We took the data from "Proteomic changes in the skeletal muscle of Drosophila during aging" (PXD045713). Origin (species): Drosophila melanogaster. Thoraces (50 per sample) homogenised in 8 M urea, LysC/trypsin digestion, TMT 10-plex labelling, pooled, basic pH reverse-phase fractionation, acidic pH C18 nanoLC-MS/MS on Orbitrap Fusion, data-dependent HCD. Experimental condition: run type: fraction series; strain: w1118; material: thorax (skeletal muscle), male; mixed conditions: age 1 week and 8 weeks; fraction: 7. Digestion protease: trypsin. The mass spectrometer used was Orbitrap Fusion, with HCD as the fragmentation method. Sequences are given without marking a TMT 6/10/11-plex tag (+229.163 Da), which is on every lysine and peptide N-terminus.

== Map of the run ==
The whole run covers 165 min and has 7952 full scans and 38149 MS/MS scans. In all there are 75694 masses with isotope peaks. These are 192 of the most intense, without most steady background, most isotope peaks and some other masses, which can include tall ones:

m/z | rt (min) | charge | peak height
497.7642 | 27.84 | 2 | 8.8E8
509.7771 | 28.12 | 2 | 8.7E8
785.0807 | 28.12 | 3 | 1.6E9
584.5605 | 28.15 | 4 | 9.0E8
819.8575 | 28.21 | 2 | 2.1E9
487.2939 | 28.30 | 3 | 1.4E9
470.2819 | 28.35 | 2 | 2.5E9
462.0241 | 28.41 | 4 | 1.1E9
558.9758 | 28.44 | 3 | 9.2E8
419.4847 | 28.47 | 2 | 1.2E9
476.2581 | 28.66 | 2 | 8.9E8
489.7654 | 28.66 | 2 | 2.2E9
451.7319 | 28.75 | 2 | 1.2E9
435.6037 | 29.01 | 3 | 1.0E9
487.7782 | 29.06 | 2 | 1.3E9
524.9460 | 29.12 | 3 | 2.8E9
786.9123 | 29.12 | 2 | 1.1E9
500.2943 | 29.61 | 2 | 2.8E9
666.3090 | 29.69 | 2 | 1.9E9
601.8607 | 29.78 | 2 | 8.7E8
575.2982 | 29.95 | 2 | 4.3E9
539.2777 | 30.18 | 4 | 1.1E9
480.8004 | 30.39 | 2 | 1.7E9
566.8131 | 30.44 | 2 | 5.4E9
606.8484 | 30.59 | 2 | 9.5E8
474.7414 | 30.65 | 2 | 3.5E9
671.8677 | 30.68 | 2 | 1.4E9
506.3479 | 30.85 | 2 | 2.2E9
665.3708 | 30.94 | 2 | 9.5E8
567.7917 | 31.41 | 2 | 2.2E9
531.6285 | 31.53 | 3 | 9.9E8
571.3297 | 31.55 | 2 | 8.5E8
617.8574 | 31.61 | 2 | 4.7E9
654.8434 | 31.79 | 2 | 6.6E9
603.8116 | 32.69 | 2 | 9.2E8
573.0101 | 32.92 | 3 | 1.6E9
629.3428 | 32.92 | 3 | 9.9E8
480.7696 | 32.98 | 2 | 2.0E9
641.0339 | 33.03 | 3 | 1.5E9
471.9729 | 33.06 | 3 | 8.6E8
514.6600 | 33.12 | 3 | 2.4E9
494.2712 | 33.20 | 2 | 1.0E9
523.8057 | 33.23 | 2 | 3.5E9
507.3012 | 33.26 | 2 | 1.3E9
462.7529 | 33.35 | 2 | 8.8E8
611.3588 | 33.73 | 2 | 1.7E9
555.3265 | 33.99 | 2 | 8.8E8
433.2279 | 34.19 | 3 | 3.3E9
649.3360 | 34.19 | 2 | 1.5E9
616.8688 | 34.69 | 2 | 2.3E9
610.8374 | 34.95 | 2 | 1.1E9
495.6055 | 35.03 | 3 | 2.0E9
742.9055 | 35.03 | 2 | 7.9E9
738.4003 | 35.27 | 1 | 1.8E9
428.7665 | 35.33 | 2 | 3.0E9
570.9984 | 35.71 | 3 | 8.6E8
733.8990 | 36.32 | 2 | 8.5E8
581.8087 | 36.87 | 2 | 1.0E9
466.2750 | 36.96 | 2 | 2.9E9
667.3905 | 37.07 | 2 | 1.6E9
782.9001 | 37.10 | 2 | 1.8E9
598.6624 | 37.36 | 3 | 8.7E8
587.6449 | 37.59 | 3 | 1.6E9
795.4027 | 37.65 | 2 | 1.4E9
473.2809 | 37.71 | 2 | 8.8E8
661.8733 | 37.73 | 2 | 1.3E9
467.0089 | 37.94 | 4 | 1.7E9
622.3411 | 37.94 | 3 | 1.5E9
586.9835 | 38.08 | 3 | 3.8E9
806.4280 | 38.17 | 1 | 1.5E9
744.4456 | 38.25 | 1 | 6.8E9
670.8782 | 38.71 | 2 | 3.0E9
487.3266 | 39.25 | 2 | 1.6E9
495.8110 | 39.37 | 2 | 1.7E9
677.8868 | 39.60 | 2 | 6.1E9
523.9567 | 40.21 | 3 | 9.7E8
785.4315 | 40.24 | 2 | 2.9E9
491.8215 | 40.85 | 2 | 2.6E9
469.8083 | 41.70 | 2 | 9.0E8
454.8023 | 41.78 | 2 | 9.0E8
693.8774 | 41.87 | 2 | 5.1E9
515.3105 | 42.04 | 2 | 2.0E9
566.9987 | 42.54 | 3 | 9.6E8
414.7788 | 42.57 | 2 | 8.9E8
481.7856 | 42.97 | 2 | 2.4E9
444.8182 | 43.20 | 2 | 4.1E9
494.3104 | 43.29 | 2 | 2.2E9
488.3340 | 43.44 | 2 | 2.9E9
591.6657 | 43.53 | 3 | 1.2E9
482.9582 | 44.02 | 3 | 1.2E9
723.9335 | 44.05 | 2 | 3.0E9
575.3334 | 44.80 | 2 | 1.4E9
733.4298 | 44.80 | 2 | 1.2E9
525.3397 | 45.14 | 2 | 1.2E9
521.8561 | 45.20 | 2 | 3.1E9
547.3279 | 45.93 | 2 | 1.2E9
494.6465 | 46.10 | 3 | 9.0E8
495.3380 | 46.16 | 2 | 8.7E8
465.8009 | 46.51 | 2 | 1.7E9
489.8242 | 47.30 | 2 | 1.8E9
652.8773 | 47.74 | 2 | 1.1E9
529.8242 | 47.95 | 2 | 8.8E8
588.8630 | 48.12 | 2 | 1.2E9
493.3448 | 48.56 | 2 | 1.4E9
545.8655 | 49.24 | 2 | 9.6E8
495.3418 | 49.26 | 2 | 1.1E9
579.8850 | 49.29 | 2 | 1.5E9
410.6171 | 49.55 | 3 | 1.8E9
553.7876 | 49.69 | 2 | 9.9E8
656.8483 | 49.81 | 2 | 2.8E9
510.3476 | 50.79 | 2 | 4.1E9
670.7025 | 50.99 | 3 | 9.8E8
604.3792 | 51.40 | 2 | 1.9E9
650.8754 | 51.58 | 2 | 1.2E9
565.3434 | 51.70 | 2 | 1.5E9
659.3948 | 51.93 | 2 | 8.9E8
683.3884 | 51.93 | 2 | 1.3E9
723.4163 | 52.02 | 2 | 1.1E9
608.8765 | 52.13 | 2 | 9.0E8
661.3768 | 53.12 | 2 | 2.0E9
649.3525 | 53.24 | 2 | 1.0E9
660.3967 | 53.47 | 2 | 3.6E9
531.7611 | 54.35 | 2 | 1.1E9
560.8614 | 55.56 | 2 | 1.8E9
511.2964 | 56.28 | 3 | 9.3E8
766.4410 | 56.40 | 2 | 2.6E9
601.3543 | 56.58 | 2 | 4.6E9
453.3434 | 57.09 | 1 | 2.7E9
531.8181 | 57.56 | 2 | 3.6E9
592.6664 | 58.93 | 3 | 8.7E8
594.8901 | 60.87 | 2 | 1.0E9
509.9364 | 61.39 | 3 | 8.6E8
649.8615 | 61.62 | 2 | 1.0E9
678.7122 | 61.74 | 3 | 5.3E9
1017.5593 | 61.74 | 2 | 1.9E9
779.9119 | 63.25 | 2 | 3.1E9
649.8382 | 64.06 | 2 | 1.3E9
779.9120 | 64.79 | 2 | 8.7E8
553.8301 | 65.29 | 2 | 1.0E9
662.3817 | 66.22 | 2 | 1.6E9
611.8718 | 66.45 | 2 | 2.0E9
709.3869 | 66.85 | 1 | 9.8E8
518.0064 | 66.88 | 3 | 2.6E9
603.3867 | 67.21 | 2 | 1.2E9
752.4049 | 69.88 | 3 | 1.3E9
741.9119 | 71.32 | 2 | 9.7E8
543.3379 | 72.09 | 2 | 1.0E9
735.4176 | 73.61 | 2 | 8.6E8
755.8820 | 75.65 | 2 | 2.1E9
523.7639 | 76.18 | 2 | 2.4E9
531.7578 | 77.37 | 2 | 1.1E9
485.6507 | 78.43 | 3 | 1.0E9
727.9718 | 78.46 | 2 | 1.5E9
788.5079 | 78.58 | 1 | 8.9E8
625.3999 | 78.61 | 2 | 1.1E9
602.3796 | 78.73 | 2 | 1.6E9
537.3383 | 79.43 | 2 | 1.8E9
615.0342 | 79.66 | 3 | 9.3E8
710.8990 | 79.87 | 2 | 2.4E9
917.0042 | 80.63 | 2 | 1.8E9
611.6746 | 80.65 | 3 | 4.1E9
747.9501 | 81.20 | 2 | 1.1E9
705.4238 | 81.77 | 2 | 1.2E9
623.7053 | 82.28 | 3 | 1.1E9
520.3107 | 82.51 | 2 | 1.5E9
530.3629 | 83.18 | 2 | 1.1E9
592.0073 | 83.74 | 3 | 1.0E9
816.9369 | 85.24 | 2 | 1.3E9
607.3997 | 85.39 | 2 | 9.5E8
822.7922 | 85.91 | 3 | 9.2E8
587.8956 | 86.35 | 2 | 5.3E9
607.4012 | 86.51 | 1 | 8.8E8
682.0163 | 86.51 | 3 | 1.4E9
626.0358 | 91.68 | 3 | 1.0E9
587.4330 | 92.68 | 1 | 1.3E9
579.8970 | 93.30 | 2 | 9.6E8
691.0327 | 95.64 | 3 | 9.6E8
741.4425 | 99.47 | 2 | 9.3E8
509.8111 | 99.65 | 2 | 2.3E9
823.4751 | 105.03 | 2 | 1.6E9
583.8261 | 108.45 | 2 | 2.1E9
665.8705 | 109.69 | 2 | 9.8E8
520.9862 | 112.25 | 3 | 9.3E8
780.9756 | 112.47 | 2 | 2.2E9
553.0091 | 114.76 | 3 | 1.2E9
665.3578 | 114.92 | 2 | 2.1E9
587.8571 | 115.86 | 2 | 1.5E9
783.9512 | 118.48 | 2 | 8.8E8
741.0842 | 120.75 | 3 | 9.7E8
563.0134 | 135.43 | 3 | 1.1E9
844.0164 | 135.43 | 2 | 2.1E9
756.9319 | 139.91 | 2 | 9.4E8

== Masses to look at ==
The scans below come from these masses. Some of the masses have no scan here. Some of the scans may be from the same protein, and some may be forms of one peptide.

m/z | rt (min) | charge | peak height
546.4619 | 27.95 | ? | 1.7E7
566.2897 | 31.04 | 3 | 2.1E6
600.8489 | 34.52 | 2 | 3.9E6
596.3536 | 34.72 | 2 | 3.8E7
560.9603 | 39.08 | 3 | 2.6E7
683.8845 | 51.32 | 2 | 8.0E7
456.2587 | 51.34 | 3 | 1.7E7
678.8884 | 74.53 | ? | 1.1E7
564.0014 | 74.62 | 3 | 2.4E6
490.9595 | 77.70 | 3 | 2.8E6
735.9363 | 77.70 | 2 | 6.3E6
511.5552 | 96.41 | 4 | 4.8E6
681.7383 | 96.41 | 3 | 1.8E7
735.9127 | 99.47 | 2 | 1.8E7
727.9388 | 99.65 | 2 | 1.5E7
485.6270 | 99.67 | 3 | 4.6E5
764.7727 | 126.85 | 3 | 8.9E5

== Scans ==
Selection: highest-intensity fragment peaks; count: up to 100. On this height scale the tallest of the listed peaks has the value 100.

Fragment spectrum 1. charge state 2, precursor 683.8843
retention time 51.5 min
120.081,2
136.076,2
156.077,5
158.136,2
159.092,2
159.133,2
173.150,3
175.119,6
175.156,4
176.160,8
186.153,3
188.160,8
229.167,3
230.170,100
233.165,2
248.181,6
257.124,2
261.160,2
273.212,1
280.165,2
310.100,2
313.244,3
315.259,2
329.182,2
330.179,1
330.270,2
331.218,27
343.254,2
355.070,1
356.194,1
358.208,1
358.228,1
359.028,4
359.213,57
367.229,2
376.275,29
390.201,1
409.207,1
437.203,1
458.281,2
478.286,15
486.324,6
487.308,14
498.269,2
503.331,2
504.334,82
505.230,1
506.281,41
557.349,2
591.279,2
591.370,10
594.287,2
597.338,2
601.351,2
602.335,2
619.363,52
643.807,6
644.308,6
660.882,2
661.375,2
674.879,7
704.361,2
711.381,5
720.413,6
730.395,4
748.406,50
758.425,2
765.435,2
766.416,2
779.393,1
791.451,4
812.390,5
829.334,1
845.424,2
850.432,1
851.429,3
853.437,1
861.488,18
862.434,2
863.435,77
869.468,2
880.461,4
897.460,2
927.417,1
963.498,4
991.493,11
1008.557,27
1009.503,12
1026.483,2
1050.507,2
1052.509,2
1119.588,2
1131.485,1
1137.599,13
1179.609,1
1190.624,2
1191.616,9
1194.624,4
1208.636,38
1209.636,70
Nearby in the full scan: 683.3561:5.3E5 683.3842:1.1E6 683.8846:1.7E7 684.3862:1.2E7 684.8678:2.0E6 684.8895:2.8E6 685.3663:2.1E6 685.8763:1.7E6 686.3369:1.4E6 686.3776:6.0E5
Fragment annotation: 376.275 = y1 +K; 504.334 = y2 +Q; 861.488 = y5 +LED; 1008.557 = y6 +F; 359.213 = b1 +E; 506.281 = b2 +F; 619.363 = b3 +L; 748.406 = b4 +E; 863.435 = b5 +D; 991.493 = b6 +Q; 486.324 = y2-H2O; 487.308 = y2-NH3; 602.335 = y3-NH3; 601.351 = b3-H2O; 730.395 = b4-H2O; 845.424 = b5-H2O; 331.218 = a1; 478.286 = a2; 591.370 = a3; 720.413 = a4; 963.498 = a6; 674.879 = prec-H2O^2; 233.165 = int. FL-CO; 261.160 = int. FL; 390.201 = int. FLE; 505.230 = int. FLED; 120.081 = F immonium; 230.170 = whole tag
Candidate: EFLEDQK
Confidence in the match: firm, 99%

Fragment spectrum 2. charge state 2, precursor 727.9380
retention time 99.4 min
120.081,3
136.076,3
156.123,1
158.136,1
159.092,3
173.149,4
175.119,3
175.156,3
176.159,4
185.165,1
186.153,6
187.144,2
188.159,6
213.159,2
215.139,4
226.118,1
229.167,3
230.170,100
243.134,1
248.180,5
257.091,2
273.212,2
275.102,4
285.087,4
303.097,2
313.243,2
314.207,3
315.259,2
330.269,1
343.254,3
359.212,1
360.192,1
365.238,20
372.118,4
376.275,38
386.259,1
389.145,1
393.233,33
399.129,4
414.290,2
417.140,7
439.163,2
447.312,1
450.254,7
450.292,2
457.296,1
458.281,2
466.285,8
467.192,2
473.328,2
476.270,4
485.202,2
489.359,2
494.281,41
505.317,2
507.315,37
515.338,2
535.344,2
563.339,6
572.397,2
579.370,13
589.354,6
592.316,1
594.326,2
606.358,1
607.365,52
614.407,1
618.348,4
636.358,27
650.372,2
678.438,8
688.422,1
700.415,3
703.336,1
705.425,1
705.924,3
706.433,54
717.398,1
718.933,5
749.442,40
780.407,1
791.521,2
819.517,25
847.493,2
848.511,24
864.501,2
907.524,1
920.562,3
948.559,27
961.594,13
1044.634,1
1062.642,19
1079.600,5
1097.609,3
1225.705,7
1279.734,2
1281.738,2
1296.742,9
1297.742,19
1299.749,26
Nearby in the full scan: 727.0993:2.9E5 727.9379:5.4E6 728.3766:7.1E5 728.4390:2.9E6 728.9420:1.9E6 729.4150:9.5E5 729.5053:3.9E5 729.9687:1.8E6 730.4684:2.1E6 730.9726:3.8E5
Fragment annotation: 376.275 = y1 +K; 507.315 = y2 +M; 636.358 = y3 +E; 749.442 = y4 +L; 848.511 = y5 +V; 961.594 = y6 +L; 1062.642 = y7 +T; 393.233 = b1 +Y; 494.281 = b2 +T; 607.365 = b3 +L; 706.433 = b4 +V; 819.517 = b5 +L; 948.559 = b6 +E; 1079.600 = b7 +M; 618.348 = y3-H2O; 1044.634 = y7-H2O; 476.270 = b2-H2O; 589.354 = b3-H2O; 688.422 = b4-H2O; 365.238 = a1; 466.285 = a2; 579.370 = a3; 678.438 = a4; 791.521 = a5; 920.562 = a6; 718.933 = prec-H2O^2; 185.165 = int. LV-CO; 187.144 = int. TL-CO; 213.159 = int. LV; 215.139 = int. TL; 243.134 = int. LE; 314.207 = int. TLV; 136.076 = Y immonium; 230.170 = whole tag
Candidate: YTLVLEMK
Confidence in the match: firm, 99%

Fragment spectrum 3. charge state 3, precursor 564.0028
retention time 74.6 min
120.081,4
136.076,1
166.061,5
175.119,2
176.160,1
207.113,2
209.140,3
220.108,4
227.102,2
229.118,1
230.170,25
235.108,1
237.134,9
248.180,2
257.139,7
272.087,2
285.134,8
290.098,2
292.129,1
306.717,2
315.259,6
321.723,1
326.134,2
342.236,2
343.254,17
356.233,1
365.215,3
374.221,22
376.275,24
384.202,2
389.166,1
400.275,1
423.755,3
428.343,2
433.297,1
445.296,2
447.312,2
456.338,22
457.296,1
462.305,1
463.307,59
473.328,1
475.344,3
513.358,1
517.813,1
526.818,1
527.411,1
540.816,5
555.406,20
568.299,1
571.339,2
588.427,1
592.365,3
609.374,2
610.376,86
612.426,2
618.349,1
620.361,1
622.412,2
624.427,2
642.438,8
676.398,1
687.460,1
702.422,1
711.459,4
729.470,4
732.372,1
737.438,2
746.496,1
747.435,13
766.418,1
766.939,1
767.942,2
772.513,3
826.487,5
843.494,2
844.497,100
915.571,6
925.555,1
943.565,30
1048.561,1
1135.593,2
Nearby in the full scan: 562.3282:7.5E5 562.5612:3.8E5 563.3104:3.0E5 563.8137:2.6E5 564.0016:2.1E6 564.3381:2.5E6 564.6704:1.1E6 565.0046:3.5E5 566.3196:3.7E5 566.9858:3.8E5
Fragment annotation: 376.275 = y1 +K; 463.307 = y2 +S; 610.376 = y3 +F; 747.435 = y4 +H; 374.221 = y4^2; 423.755 = y5^2 +V; 1048.561 = y7 +SD; 1135.593 = y8 +S; 568.299 = y8^2; 343.254 = b1 +L; 456.338 = b2 +I; 555.406 = b3 +V; 642.438 = b4 +S; 729.470 = b5 +S; 844.497 = b6 +D; 943.565 = b7 +V; 540.816 = b8^2 +H; 445.296 = y2-H2O; 592.365 = y3-H2O; 365.215 = y4-H2O^2; 624.427 = b4-H2O; 711.459 = b5-H2O; 826.487 = b6-H2O; 925.555 = b7-H2O; 315.259 = a1; 428.343 = a2; 527.411 = a3; 915.571 = a7; 207.113 = int. FS-CO; 209.140 = int. VH-CO; 235.108 = int. FS; 237.134 = int. VH; 257.139 = int. HF-CO; 272.087 = int. SSD-H2O; 285.134 = int. HF; 290.098 = int. SSD; 384.202 = int. VHF; 389.166 = int. VSSD; 120.081 = F immonium; 230.170 = whole tag
Candidate: LIVSSDVHFSK
Confidence in the match: firm, 99%

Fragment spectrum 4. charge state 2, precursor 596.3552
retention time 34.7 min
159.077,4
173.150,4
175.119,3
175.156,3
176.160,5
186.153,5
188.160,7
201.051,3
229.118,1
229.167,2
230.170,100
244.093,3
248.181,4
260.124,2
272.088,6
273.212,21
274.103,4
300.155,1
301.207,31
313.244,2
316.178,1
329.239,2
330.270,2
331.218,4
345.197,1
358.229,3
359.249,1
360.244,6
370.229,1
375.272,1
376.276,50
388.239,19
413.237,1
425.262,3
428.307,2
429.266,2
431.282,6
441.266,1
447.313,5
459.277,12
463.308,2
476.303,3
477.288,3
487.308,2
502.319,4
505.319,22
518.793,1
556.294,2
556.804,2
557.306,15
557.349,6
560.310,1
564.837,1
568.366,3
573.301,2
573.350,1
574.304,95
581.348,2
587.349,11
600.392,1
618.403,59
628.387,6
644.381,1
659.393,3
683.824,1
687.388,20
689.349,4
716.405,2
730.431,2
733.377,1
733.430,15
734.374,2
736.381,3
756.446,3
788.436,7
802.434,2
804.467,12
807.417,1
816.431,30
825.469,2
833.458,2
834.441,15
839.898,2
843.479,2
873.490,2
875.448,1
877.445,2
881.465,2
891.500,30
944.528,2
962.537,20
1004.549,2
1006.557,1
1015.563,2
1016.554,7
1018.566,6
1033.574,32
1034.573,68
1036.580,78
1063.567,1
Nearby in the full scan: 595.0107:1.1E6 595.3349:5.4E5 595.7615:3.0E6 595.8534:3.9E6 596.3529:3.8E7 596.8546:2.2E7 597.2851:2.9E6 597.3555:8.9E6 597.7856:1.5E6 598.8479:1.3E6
Fragment annotation: 376.276 = y1 +K; 505.319 = y2 +E; 618.403 = y3 +L; 733.430 = y4 +D; 804.467 = y5 +A; 891.500 = y6 +S; 301.207 = b1 +A; 388.239 = b2 +S; 459.277 = b3 +A; 574.304 = b4 +D; 687.388 = b5 +L; 816.431 = b6 +E; 359.249 = y1-NH3; 487.308 = y2-H2O; 600.392 = y3-H2O; 716.405 = y4-NH3; 873.490 = y6-H2O; 370.229 = b2-H2O; 441.266 = b3-H2O; 556.294 = b4-H2O; 273.212 = a1; 360.244 = a2; 431.282 = a3; 659.393 = a5; 788.436 = a6; 587.349 = prec-H2O^2; 159.077 = int. SA; 229.118 = int. DL; 274.103 = int. SAD; 300.155 = int. ADL; 230.170 = whole tag
Candidate: ASADLEK
Confidence in the match: firm, 99%

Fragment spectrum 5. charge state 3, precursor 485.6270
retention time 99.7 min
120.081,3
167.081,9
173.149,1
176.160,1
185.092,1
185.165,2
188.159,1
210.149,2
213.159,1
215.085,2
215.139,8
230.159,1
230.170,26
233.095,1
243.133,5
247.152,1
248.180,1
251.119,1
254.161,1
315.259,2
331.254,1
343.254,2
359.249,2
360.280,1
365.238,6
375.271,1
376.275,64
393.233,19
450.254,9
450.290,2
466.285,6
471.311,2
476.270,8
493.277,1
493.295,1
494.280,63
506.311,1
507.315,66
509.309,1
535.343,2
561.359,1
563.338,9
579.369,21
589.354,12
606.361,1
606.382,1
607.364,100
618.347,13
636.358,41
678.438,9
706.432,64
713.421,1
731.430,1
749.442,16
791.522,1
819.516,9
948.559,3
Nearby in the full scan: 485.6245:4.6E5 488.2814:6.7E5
Same neutral mass as scan 2, in a different charge state and at about the same time. Shared peaks include that scan's b3, b4, b5, b6, y1, y2, y3 and y4.
Fragment annotation: 376.275 = y1 +K; 507.315 = y2 +M; 254.161 = y2^2; 636.358 = y3 +E; 749.442 = y4 +L; 393.233 = b1 +Y; 494.280 = b2 +T; 607.364 = b3 +L; 706.432 = b4 +V; 819.516 = b5 +L; 948.559 = b6 +E; 359.249 = y1-NH3; 618.347 = y3-H2O; 731.430 = y4-H2O; 476.270 = b2-H2O; 589.354 = b3-H2O; 365.238 = a1; 466.285 = a2; 579.369 = a3; 678.438 = a4; 791.522 = a5; 185.165 = int. LV-CO; 213.159 = int. LV; 215.139 = int. TL; 243.133 = int. LE; 230.170 = whole tag
Candidate: YTLVLEMK
Confidence in the match: firm, 99%

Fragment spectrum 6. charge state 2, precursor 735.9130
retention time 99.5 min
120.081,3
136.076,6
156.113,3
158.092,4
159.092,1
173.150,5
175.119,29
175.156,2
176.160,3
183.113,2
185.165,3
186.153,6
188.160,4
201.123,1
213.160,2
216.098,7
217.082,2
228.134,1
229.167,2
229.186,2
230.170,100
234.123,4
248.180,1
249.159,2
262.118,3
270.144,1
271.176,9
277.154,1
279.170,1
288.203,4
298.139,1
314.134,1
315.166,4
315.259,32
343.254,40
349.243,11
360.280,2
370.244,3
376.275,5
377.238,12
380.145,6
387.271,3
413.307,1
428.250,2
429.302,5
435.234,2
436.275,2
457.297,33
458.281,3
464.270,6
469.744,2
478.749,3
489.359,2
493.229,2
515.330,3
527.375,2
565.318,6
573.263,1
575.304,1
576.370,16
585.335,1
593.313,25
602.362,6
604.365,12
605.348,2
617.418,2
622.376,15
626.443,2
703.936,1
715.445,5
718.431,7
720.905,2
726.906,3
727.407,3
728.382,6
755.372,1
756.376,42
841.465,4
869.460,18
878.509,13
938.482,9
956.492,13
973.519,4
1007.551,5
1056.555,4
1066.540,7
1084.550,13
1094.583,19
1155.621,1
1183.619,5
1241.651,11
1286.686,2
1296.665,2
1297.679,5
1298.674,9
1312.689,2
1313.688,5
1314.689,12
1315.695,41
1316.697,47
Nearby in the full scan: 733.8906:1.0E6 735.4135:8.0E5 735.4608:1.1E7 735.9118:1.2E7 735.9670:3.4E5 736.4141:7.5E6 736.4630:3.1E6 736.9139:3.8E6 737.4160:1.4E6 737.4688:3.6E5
Fragment annotation: 175.119 = y1 +R; 288.203 = y2 +I; 387.271 = y3 +V; 515.330 = y4 +Q; 602.362 = y5 +S; 715.445 = y6 +I; 878.509 = y7 +Y; 1007.551 = y8 +E; 1094.583 = y9 +S; 377.238 = b1 +F; 464.270 = b2 +S; 593.313 = b3 +E; 756.376 = b4 +Y; 869.460 = b5 +I; 956.492 = b6 +S; 1084.550 = b7 +Q; 1183.619 = b8 +V; 158.092 = y1-NH3; 271.176 = y2-NH3; 370.244 = y3-NH3; 585.335 = y5-NH3; 575.304 = b3-H2O; 938.482 = b6-H2O; 1066.540 = b7-H2O; 349.243 = a1; 436.275 = a2; 565.318 = a3; 728.382 = a4; 841.465 = a5; 1056.555 = a7; 1155.621 = a8; 726.906 = prec-H2O^2; 315.166 = int. SQV; 380.145 = int. SEY; 428.250 = int. ISQV; 493.229 = int. SEYI; 120.081 = F immonium; 136.076 = Y immonium; 230.170 = whole tag; 727.407 = prec-H2O^2 isotope
Candidate: FSEYISQVIR
Confidence in the match: firm, 99%

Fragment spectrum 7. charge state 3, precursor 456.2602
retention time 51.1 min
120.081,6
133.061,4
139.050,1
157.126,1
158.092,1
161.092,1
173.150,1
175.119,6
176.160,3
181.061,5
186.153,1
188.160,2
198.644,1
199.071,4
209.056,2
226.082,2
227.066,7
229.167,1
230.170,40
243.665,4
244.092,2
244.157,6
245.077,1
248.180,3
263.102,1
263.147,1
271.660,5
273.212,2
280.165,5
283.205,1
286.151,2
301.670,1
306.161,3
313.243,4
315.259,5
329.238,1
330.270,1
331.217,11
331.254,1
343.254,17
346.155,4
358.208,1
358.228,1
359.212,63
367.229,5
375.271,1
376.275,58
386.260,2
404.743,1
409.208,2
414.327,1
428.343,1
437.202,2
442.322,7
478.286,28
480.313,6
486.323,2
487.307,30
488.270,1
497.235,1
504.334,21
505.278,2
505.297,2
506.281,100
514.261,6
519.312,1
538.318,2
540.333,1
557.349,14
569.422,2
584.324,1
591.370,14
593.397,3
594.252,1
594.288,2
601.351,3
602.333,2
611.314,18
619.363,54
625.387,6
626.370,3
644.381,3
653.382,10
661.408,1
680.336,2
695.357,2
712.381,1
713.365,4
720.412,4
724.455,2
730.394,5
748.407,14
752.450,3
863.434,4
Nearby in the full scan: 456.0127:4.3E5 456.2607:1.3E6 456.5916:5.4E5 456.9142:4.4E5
Same neutral mass as scan 1, at another charge and at about the same time. The peaks in common include that scan's b1, b2, b3, b4, b5, y1 and y2.
Fragment annotation: 376.275 = y1 +K; 504.334 = y2 +Q; 359.212 = b1 +E; 506.281 = b2 +F; 619.363 = b3 +L; 748.407 = b4 +E; 863.434 = b5 +D; 486.323 = y2-H2O; 487.307 = y2-NH3; 244.157 = y2-NH3^2; 602.333 = y3-NH3; 301.670 = y3-NH3^2; 488.270 = b2-H2O; 601.351 = b3-H2O; 730.394 = b4-H2O; 331.217 = a1; 478.286 = a2; 591.370 = a3; 720.412 = a4; 227.066 = int. ED-H2O; 244.092 = int. DQ; 245.077 = int. ED; 120.081 = F immonium; 230.170 = whole tag
Candidate: EFLEDQK
Confidence in the match: firm, 98%

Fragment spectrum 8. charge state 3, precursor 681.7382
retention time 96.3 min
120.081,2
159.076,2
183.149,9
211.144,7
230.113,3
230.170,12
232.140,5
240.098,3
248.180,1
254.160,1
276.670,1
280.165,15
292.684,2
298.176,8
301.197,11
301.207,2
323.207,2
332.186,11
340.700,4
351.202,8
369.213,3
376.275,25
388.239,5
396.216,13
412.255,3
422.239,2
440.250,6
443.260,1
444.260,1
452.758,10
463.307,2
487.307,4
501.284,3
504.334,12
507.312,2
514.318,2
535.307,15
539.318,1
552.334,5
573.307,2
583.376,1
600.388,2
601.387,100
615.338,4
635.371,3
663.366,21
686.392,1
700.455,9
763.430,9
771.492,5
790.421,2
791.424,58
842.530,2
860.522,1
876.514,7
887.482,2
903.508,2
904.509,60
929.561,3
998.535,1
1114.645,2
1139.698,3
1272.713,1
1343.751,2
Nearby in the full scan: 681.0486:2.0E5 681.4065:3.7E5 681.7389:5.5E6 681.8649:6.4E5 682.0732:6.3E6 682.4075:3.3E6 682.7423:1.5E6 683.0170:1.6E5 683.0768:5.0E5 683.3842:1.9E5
Fragment annotation: 376.275 = y1 +K; 504.334 = y2 +Q; 601.387 = y3 +P; 301.197 = y3^2; 700.455 = y4 +V; 771.492 = y5 +A; 842.530 = y6 +A; 929.561 = y7 +S; 1139.698 = y9 +PL; 301.207 = b1 +A; 388.239 = b2 +S; 535.307 = b3 +F; 663.366 = b4 +Q; 791.424 = b5 +Q; 904.509 = b6 +L; 1114.645 = b8 +PL; 1272.713 = b10 +SA; 1343.751 = b11 +A; 487.307 = y2-NH3; 583.376 = y3-H2O; 292.684 = y3-NH3^2; 887.482 = b6-NH3; 507.312 = a3; 635.371 = a4; 763.430 = a5; 876.514 = a6; 159.076 = int. SA; 183.149 = int. LP-CO; 211.144 = int. LP; 230.113 = int. SAA; 280.165 = int. PLS-H2O; 298.176 = int. PLS; 369.213 = int. PLSA; 440.250 = int. PLSAA; 539.318 = int. PLSAAV; 120.081 = F immonium; 230.170 = whole tag
Candidate: ASFQQLPLSAAVPQK
Confidence in the match: firm, 99%

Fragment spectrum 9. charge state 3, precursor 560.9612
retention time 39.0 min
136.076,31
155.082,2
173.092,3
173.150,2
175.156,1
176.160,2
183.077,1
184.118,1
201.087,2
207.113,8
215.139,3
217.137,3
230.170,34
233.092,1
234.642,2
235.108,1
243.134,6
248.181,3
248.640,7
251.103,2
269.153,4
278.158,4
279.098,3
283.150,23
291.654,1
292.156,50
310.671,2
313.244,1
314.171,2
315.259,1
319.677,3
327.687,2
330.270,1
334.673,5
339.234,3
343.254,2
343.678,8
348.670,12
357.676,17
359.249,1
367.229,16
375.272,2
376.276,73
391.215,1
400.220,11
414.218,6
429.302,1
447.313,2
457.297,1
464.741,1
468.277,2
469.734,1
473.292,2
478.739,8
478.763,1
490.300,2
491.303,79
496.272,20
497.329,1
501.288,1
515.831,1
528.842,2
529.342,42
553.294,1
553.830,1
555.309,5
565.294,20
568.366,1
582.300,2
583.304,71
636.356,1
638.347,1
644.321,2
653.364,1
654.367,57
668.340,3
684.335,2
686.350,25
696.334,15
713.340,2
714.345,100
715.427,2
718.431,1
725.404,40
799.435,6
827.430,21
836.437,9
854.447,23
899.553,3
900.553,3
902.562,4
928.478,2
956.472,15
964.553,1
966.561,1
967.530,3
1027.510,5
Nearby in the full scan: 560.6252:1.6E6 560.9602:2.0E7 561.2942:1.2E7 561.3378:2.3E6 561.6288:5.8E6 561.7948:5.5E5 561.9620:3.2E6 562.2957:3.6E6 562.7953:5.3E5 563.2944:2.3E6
Fragment annotation: 376.276 = y1 +K; 491.303 = y2 +D; 654.367 = y3 +Y; 327.687 = y3^2; 725.404 = y4 +A; 854.447 = y5 +E; 967.530 = y6 +I; 367.229 = b1 +H; 184.118 = b1^2; 496.272 = b2 +E; 248.640 = b2^2; 583.304 = b3 +S; 292.156 = b3^2; 714.345 = b4 +M; 357.676 = b4^2; 827.430 = b5 +I; 414.218 = b5^2; 956.472 = b6 +E; 478.739 = b6^2; 1027.510 = b7 +A; 359.249 = y1-NH3; 473.292 = y2-H2O; 636.356 = y3-H2O; 836.437 = y5-H2O; 565.294 = b3-H2O; 283.150 = b3-H2O^2; 696.334 = b4-H2O; 348.670 = b4-H2O^2; 469.734 = b6-H2O^2; 339.234 = a1; 468.277 = a2; 555.309 = a3; 686.350 = a4; 799.435 = a5; 928.478 = a6; 173.092 = int. EA-CO; 183.077 = int. EA-H2O; 201.087 = int. EA; 207.113 = int. AY-CO; 215.139 = int. IE-CO; 235.108 = int. AY; 243.134 = int. IE; 251.103 = int. YD-CO; 279.098 = int. YD; 314.171 = int. IEA; 136.076 = Y immonium; 230.170 = whole tag
Candidate: HESMIEAYDK
Confidence in the match: firm, 99%

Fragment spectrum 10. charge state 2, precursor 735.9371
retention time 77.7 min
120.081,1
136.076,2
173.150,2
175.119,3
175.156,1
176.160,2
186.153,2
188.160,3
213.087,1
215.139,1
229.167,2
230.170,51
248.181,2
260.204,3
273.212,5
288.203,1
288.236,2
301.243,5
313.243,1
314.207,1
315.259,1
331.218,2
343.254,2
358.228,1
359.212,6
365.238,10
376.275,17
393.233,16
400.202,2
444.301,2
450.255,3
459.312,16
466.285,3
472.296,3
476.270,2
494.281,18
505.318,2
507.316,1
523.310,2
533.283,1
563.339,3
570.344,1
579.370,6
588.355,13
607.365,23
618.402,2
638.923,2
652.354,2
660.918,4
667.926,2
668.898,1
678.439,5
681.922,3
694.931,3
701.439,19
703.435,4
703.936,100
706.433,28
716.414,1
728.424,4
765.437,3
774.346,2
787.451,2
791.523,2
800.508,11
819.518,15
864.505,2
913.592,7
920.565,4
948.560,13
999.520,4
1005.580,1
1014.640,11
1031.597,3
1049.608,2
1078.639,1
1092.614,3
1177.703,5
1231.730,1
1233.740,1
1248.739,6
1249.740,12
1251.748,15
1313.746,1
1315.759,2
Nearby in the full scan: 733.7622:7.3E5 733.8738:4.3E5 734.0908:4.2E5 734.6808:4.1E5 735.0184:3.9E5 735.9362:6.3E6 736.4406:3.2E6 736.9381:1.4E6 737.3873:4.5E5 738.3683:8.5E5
Compared with scan 2, the neutral mass is about 16.00 Da heavier. Shared peaks include that scan's b1, b2, b3, b4, b5, b6 and y1. Moved by the same mass: that scan's y2 to 523.310, y3 to 652.354, y4 to 765.437, y5 to 864.505, y7 to 1078.639.
Fragment annotation: 376.275 = y1 +K; 523.310 = y2 +M(ox); 652.354 = y3 +E; 765.437 = y4 +L; 864.505 = y5 +V; 1078.639 = y7 +TL; 393.233 = b1 +Y; 494.281 = b2 +T; 607.365 = b3 +L; 706.433 = b4 +V; 819.518 = b5 +L; 948.560 = b6 +E; 459.312 = y2-CH4SO; 588.355 = y3-CH4SO; 701.439 = y4-CH4SO; 800.508 = y5-CH4SO; 913.592 = y6-CH4SO; 1014.640 = y7-CH4SO; 476.270 = b2-H2O; 1031.597 = b7-CH4SO; 365.238 = a1; 466.285 = a2; 579.370 = a3; 678.439 = a4; 791.523 = a5; 920.565 = a6; 703.936 = prec-CH4SO^2; 314.207 = int. TLV; 136.076 = Y immonium; 230.170 = whole tag
Candidate: YTLVLEM(ox)K
Confidence in the match: firm, 99%

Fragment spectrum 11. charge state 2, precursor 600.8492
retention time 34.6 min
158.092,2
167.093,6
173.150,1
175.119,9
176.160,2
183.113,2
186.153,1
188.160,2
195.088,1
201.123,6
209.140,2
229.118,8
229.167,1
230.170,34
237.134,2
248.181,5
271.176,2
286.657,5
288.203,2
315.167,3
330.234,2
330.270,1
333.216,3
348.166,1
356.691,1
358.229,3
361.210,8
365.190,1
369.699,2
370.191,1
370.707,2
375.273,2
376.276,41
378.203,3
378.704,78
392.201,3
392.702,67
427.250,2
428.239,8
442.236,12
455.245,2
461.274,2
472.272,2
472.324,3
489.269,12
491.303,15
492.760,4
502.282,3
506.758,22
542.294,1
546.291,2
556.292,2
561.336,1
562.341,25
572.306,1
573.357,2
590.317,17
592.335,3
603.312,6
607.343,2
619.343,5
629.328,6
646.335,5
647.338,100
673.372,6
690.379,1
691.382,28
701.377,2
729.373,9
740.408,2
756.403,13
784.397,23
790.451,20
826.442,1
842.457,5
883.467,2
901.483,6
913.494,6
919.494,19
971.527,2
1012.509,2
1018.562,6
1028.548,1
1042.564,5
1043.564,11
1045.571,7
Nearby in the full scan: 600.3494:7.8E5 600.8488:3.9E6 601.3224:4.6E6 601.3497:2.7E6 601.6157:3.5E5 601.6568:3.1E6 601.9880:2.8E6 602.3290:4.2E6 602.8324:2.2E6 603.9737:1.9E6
Fragment annotation: 175.119 = y1 +R; 288.203 = y2 +L; 472.324 = y4 +LA; 358.229 = b1 +Q; 472.272 = b2 +N; 729.373 = b4 +QE; 842.457 = b5 +L; 913.494 = b6 +A; 158.092 = y1-NH3; 271.176 = y2-NH3; 826.442 = y7-NH3; 455.245 = b2-NH3; 330.234 = a1; 701.377 = a4; 592.335 = prec-NH3^2; 230.170 = whole tag
Candidate: QNQELALR
Confidence in the match: fair, 80%
Another precursor seems to contribute: MQTGHVEVEADK [z=3] - 376.276 = y1; 489.269 = b2; 491.303 = y2; 562.341 = y3; 590.317 = b3; 647.338 = b4; 691.382 = y4; 784.397 = b5; 790.451 = y5; 883.467 = b6; 919.494 = y6; 1012.509 = b7; 1018.562 = y7

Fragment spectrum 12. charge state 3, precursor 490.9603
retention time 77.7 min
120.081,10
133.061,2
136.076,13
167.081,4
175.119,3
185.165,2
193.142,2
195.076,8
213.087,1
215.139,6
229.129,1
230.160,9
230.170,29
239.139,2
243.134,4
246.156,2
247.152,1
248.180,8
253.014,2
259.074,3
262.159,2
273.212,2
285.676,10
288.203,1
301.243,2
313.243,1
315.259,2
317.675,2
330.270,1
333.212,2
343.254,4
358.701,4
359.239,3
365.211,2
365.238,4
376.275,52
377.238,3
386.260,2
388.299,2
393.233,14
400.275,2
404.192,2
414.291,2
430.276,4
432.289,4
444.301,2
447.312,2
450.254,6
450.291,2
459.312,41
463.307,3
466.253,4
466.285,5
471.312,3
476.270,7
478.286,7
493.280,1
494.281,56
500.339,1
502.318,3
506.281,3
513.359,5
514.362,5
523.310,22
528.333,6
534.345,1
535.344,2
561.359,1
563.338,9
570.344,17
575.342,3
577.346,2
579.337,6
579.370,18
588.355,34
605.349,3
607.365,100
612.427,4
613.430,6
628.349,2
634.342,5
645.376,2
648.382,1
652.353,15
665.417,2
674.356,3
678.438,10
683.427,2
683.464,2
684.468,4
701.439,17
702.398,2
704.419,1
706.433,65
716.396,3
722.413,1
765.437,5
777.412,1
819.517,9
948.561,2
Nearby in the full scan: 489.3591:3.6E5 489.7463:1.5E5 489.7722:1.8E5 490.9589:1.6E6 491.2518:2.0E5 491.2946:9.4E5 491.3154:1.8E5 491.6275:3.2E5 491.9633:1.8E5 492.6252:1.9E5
Same neutral mass as scan 10, at another charge and at about the same time. Shared peaks include that scan's b3, b4, b5, b6, y1, y2, y3 and y4.
Fragment annotation: 376.275 = y1 +K; 523.310 = y2 +M(ox); 262.159 = y2^2; 652.353 = y3 +E; 765.437 = y4 +L; 393.233 = b1 +Y; 494.281 = b2 +T; 607.365 = b3 +L; 706.433 = b4 +V; 819.517 = b5 +L; 948.561 = b6 +E; 459.312 = y2-CH4SO; 506.281 = y2-NH3; 230.160 = y2-CH4SO^2; 588.355 = y3-CH4SO; 634.342 = y3-H2O; 317.675 = y3-H2O^2; 701.439 = y4-CH4SO; 476.270 = b2-H2O; 365.238 = a1; 466.285 = a2; 579.370 = a3; 678.438 = a4; 215.139 = int. TL; 243.134 = int. LE; 136.076 = Y immonium; 230.170 = whole tag
Candidate: YTLVLEM(ox)K
Confidence in the match: firm, 99%

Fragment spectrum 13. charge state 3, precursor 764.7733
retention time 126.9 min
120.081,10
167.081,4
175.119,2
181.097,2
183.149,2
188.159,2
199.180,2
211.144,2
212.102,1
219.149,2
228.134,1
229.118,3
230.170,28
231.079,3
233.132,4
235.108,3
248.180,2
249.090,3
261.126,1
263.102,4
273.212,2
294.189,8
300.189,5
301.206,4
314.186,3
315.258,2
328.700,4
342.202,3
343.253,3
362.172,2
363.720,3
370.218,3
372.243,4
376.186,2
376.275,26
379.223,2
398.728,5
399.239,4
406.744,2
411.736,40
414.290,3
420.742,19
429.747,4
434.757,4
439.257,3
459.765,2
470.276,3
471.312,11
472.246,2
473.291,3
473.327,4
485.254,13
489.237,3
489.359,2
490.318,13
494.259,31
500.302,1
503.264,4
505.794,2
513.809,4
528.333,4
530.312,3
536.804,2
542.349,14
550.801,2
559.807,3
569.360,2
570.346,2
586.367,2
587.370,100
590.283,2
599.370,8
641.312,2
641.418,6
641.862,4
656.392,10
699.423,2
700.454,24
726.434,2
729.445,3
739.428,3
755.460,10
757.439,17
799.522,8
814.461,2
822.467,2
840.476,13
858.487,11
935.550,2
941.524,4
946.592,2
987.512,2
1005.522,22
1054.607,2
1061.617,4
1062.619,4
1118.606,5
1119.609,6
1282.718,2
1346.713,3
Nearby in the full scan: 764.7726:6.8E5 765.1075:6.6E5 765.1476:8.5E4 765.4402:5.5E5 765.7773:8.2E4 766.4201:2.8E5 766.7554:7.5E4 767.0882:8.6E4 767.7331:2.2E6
Fragment annotation: 376.275 = y1 +K; 490.318 = y2 +N; 587.370 = y3 +P; 294.189 = y3^2; 700.454 = y4 +L; 799.522 = y5 +V; 946.592 = y6 +F; 1061.617 = y7 +D; 301.206 = b1 +A; 372.243 = b2 +A; 471.312 = b3 +V; 542.349 = b4 +A; 599.370 = b5 +G; 656.392 = b6 +G; 757.439 = b7 +T; 858.487 = b8 +T; 1005.522 = b9 +M(ox); 1118.606 = b10 +I; 1346.713 = b12 +ID; 473.291 = y2-NH3; 569.360 = y3-H2O; 570.346 = y3-NH3; 739.428 = b7-H2O; 840.476 = b8-H2O; 941.524 = b9-CH4SO; 987.512 = b9-H2O; 1054.607 = b10-CH4SO; 1282.718 = b12-CH4SO; 273.212 = a1; 729.445 = a7; 183.149 = int. LP-CO; 211.144 = int. LP; 212.102 = int. PN; 228.134 = int. VAG; 229.118 = int. ID; 231.079 = int. TM(ox)-H2O; 233.132 = int. M(ox)I-CO; 235.108 = int. DF-CO; 249.090 = int. TM(ox); 261.126 = int. M(ox)I; 263.102 = int. DF; 342.202 = int. IID; 362.172 = int. TM(ox)I; 376.186 = int. IDF; 489.237 = int. M(ox)IID; 120.081 = F immonium; 230.170 = whole tag; 1062.619 = y7 isotope; 1119.609 = b10 isotope
Candidate: AAVAGGTTM(ox)IIDFVLPNK
Confidence in the match: firm, 99%

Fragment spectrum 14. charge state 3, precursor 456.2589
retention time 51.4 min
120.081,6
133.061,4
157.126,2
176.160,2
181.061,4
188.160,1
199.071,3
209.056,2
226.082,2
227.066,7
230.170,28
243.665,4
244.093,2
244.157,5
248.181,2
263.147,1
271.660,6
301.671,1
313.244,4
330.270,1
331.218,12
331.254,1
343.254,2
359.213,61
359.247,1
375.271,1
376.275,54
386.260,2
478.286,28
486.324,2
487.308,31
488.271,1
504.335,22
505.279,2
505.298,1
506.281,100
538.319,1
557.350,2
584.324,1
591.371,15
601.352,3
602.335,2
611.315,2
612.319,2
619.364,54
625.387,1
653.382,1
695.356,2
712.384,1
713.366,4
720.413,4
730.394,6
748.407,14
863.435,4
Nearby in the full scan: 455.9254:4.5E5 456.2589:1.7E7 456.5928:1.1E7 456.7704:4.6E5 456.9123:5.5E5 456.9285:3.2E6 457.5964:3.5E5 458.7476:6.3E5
The same neutral mass as scan 1, at another charge and at about the same time. Recurring here: that scan's b1, b2, b3, b4, b5, y1 and y2.
Fragment annotation: 376.275 = y1 +K; 504.335 = y2 +Q; 359.213 = b1 +E; 506.281 = b2 +F; 619.364 = b3 +L; 748.407 = b4 +E; 863.435 = b5 +D; 359.247 = y1-NH3; 486.324 = y2-H2O; 487.308 = y2-NH3; 244.157 = y2-NH3^2; 602.335 = y3-NH3; 301.671 = y3-NH3^2; 488.271 = b2-H2O; 601.352 = b3-H2O; 730.394 = b4-H2O; 331.218 = a1; 478.286 = a2; 591.371 = a3; 720.413 = a4; 244.093 = int. DQ; 120.081 = F immonium; 230.170 = whole tag
Candidate: EFLEDQK
Confidence in the match: firm, 98%

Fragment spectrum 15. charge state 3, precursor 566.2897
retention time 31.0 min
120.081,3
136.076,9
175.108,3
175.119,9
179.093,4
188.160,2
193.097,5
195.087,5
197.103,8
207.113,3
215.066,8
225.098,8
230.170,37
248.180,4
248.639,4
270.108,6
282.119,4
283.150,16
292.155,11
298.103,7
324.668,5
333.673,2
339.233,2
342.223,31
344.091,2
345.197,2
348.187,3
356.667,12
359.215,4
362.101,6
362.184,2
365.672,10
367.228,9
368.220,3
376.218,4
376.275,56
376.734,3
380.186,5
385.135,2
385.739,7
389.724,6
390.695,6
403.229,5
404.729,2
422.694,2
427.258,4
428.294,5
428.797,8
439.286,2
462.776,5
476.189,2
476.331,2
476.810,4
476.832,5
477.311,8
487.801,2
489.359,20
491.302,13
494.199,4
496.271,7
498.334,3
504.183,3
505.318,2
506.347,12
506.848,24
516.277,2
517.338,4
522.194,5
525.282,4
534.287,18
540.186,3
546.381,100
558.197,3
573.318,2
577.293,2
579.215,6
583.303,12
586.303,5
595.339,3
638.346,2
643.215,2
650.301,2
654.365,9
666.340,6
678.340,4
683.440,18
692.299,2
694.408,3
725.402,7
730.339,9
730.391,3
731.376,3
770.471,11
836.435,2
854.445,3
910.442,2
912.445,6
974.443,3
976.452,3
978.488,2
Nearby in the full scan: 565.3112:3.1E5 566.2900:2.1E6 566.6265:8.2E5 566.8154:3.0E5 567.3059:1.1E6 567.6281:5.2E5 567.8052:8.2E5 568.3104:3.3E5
Relative to scan 9, the neutral mass is about 15.99 Da heavier. The peaks in common include scan 9's b2^2, b3, b3^2, y1, y2, y3, y4 and y5. Moved by the same mass, divided by the ion's charge: that scan's b4 to 730.339, b4^2 to 365.672.
Fragment annotation: 376.275 = y1 +K; 491.302 = y2 +D; 654.365 = y3 +Y; 725.402 = y4 +A; 854.445 = y5 +E; 367.228 = b1 +H; 496.271 = b2 +E; 248.639 = b2^2; 583.303 = b3 +S; 292.155 = b3^2; 730.339 = b4 +M(ox); 365.672 = b4^2; 836.435 = y5-H2O; 283.150 = b3-H2O^2; 666.340 = b4-CH4SO; 356.667 = b4-H2O^2; 339.233 = a1; 136.076 = Y immonium; 230.170 = whole tag
Candidate: HESM(ox)IEAYDK
Confidence in the match: firm, 99%

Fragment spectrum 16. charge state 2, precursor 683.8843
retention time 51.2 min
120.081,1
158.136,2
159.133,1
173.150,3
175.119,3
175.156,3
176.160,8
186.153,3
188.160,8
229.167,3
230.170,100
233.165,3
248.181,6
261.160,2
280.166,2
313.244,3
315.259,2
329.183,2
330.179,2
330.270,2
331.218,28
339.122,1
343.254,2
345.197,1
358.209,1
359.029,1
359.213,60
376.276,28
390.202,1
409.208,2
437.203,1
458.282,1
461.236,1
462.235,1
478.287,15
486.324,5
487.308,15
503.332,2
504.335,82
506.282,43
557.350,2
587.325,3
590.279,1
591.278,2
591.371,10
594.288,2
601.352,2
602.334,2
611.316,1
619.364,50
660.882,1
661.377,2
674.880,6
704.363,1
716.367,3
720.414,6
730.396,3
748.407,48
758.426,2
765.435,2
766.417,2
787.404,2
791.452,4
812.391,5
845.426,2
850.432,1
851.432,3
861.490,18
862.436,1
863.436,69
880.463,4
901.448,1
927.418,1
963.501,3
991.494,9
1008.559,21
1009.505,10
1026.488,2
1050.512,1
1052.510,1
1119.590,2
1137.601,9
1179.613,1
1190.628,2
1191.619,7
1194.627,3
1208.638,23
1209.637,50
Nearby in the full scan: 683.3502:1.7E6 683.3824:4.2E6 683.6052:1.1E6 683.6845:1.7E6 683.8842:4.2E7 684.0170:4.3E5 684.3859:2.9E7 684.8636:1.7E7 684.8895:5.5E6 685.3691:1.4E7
The same precursor as scan 1 and at about the same time. Recurring here: that scan's b3, b4, b5, b6, y1, y2, y5 and y6.
Fragment annotation: 376.276 = y1 +K; 504.335 = y2 +Q; 861.490 = y5 +LED; 1008.559 = y6 +F; 359.213 = b1 +E; 506.282 = b2 +F; 619.364 = b3 +L; 748.407 = b4 +E; 863.436 = b5 +D; 991.494 = b6 +Q; 486.324 = y2-H2O; 487.308 = y2-NH3; 602.334 = y3-NH3; 601.352 = b3-H2O; 730.396 = b4-H2O; 845.426 = b5-H2O; 331.218 = a1; 478.287 = a2; 591.371 = a3; 720.414 = a4; 963.501 = a6; 674.880 = prec-H2O^2; 233.165 = int. FL-CO; 261.160 = int. FL; 390.202 = int. FLE; 120.081 = F immonium; 230.170 = whole tag
Candidate: EFLEDQK
Confidence in the match: firm, 99%

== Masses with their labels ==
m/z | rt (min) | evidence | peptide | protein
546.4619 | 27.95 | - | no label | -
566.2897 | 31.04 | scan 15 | HESM(ox)IEAYDK | CRMP
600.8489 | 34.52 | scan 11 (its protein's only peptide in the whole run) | QNQELALR (uncertain) | Ctu1, if the peptide is right (rests on one peptide)
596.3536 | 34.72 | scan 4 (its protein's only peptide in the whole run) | ASADLEK | SNF4Agamma (rests on one peptide)
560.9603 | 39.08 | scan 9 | HESMIEAYDK | CRMP
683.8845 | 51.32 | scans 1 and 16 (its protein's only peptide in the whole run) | EFLEDQK | LD34147p (Q7K3E2) (rests on one peptide)
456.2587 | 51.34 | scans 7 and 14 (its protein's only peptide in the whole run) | EFLEDQK | LD34147p (Q7K3E2) (rests on one peptide)
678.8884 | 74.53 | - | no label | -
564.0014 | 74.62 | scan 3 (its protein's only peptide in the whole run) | LIVSSDVHFSK | RpL22 (rests on one peptide)
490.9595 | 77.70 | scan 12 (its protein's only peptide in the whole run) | YTLVLEM(ox)K | ttm50 (rests on one peptide)
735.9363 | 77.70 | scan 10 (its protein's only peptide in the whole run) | YTLVLEM(ox)K | ttm50 (rests on one peptide)
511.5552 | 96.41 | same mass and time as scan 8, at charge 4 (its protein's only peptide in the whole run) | ASFQQLPLSAAVPQK | pain (rests on one peptide)
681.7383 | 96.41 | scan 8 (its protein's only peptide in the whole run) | ASFQQLPLSAAVPQK | pain (rests on one peptide)
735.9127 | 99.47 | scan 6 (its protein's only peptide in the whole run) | FSEYISQVIR | Alpha-mannosidase (T2GG67) (rests on one peptide)
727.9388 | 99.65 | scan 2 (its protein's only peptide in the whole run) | YTLVLEMK | ttm50 (rests on one peptide)
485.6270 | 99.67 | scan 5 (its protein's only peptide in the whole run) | YTLVLEMK | ttm50 (rests on one peptide)
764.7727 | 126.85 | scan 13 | AAVAGGTTM(ox)IIDFVLPNK | CRMP

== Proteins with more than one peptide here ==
- Scans 9, 13 and 15: 2 peptides of dihydropyrimidinase (CRMP, Q2XST3). These scans cover residues 102-129 of its 589 residues.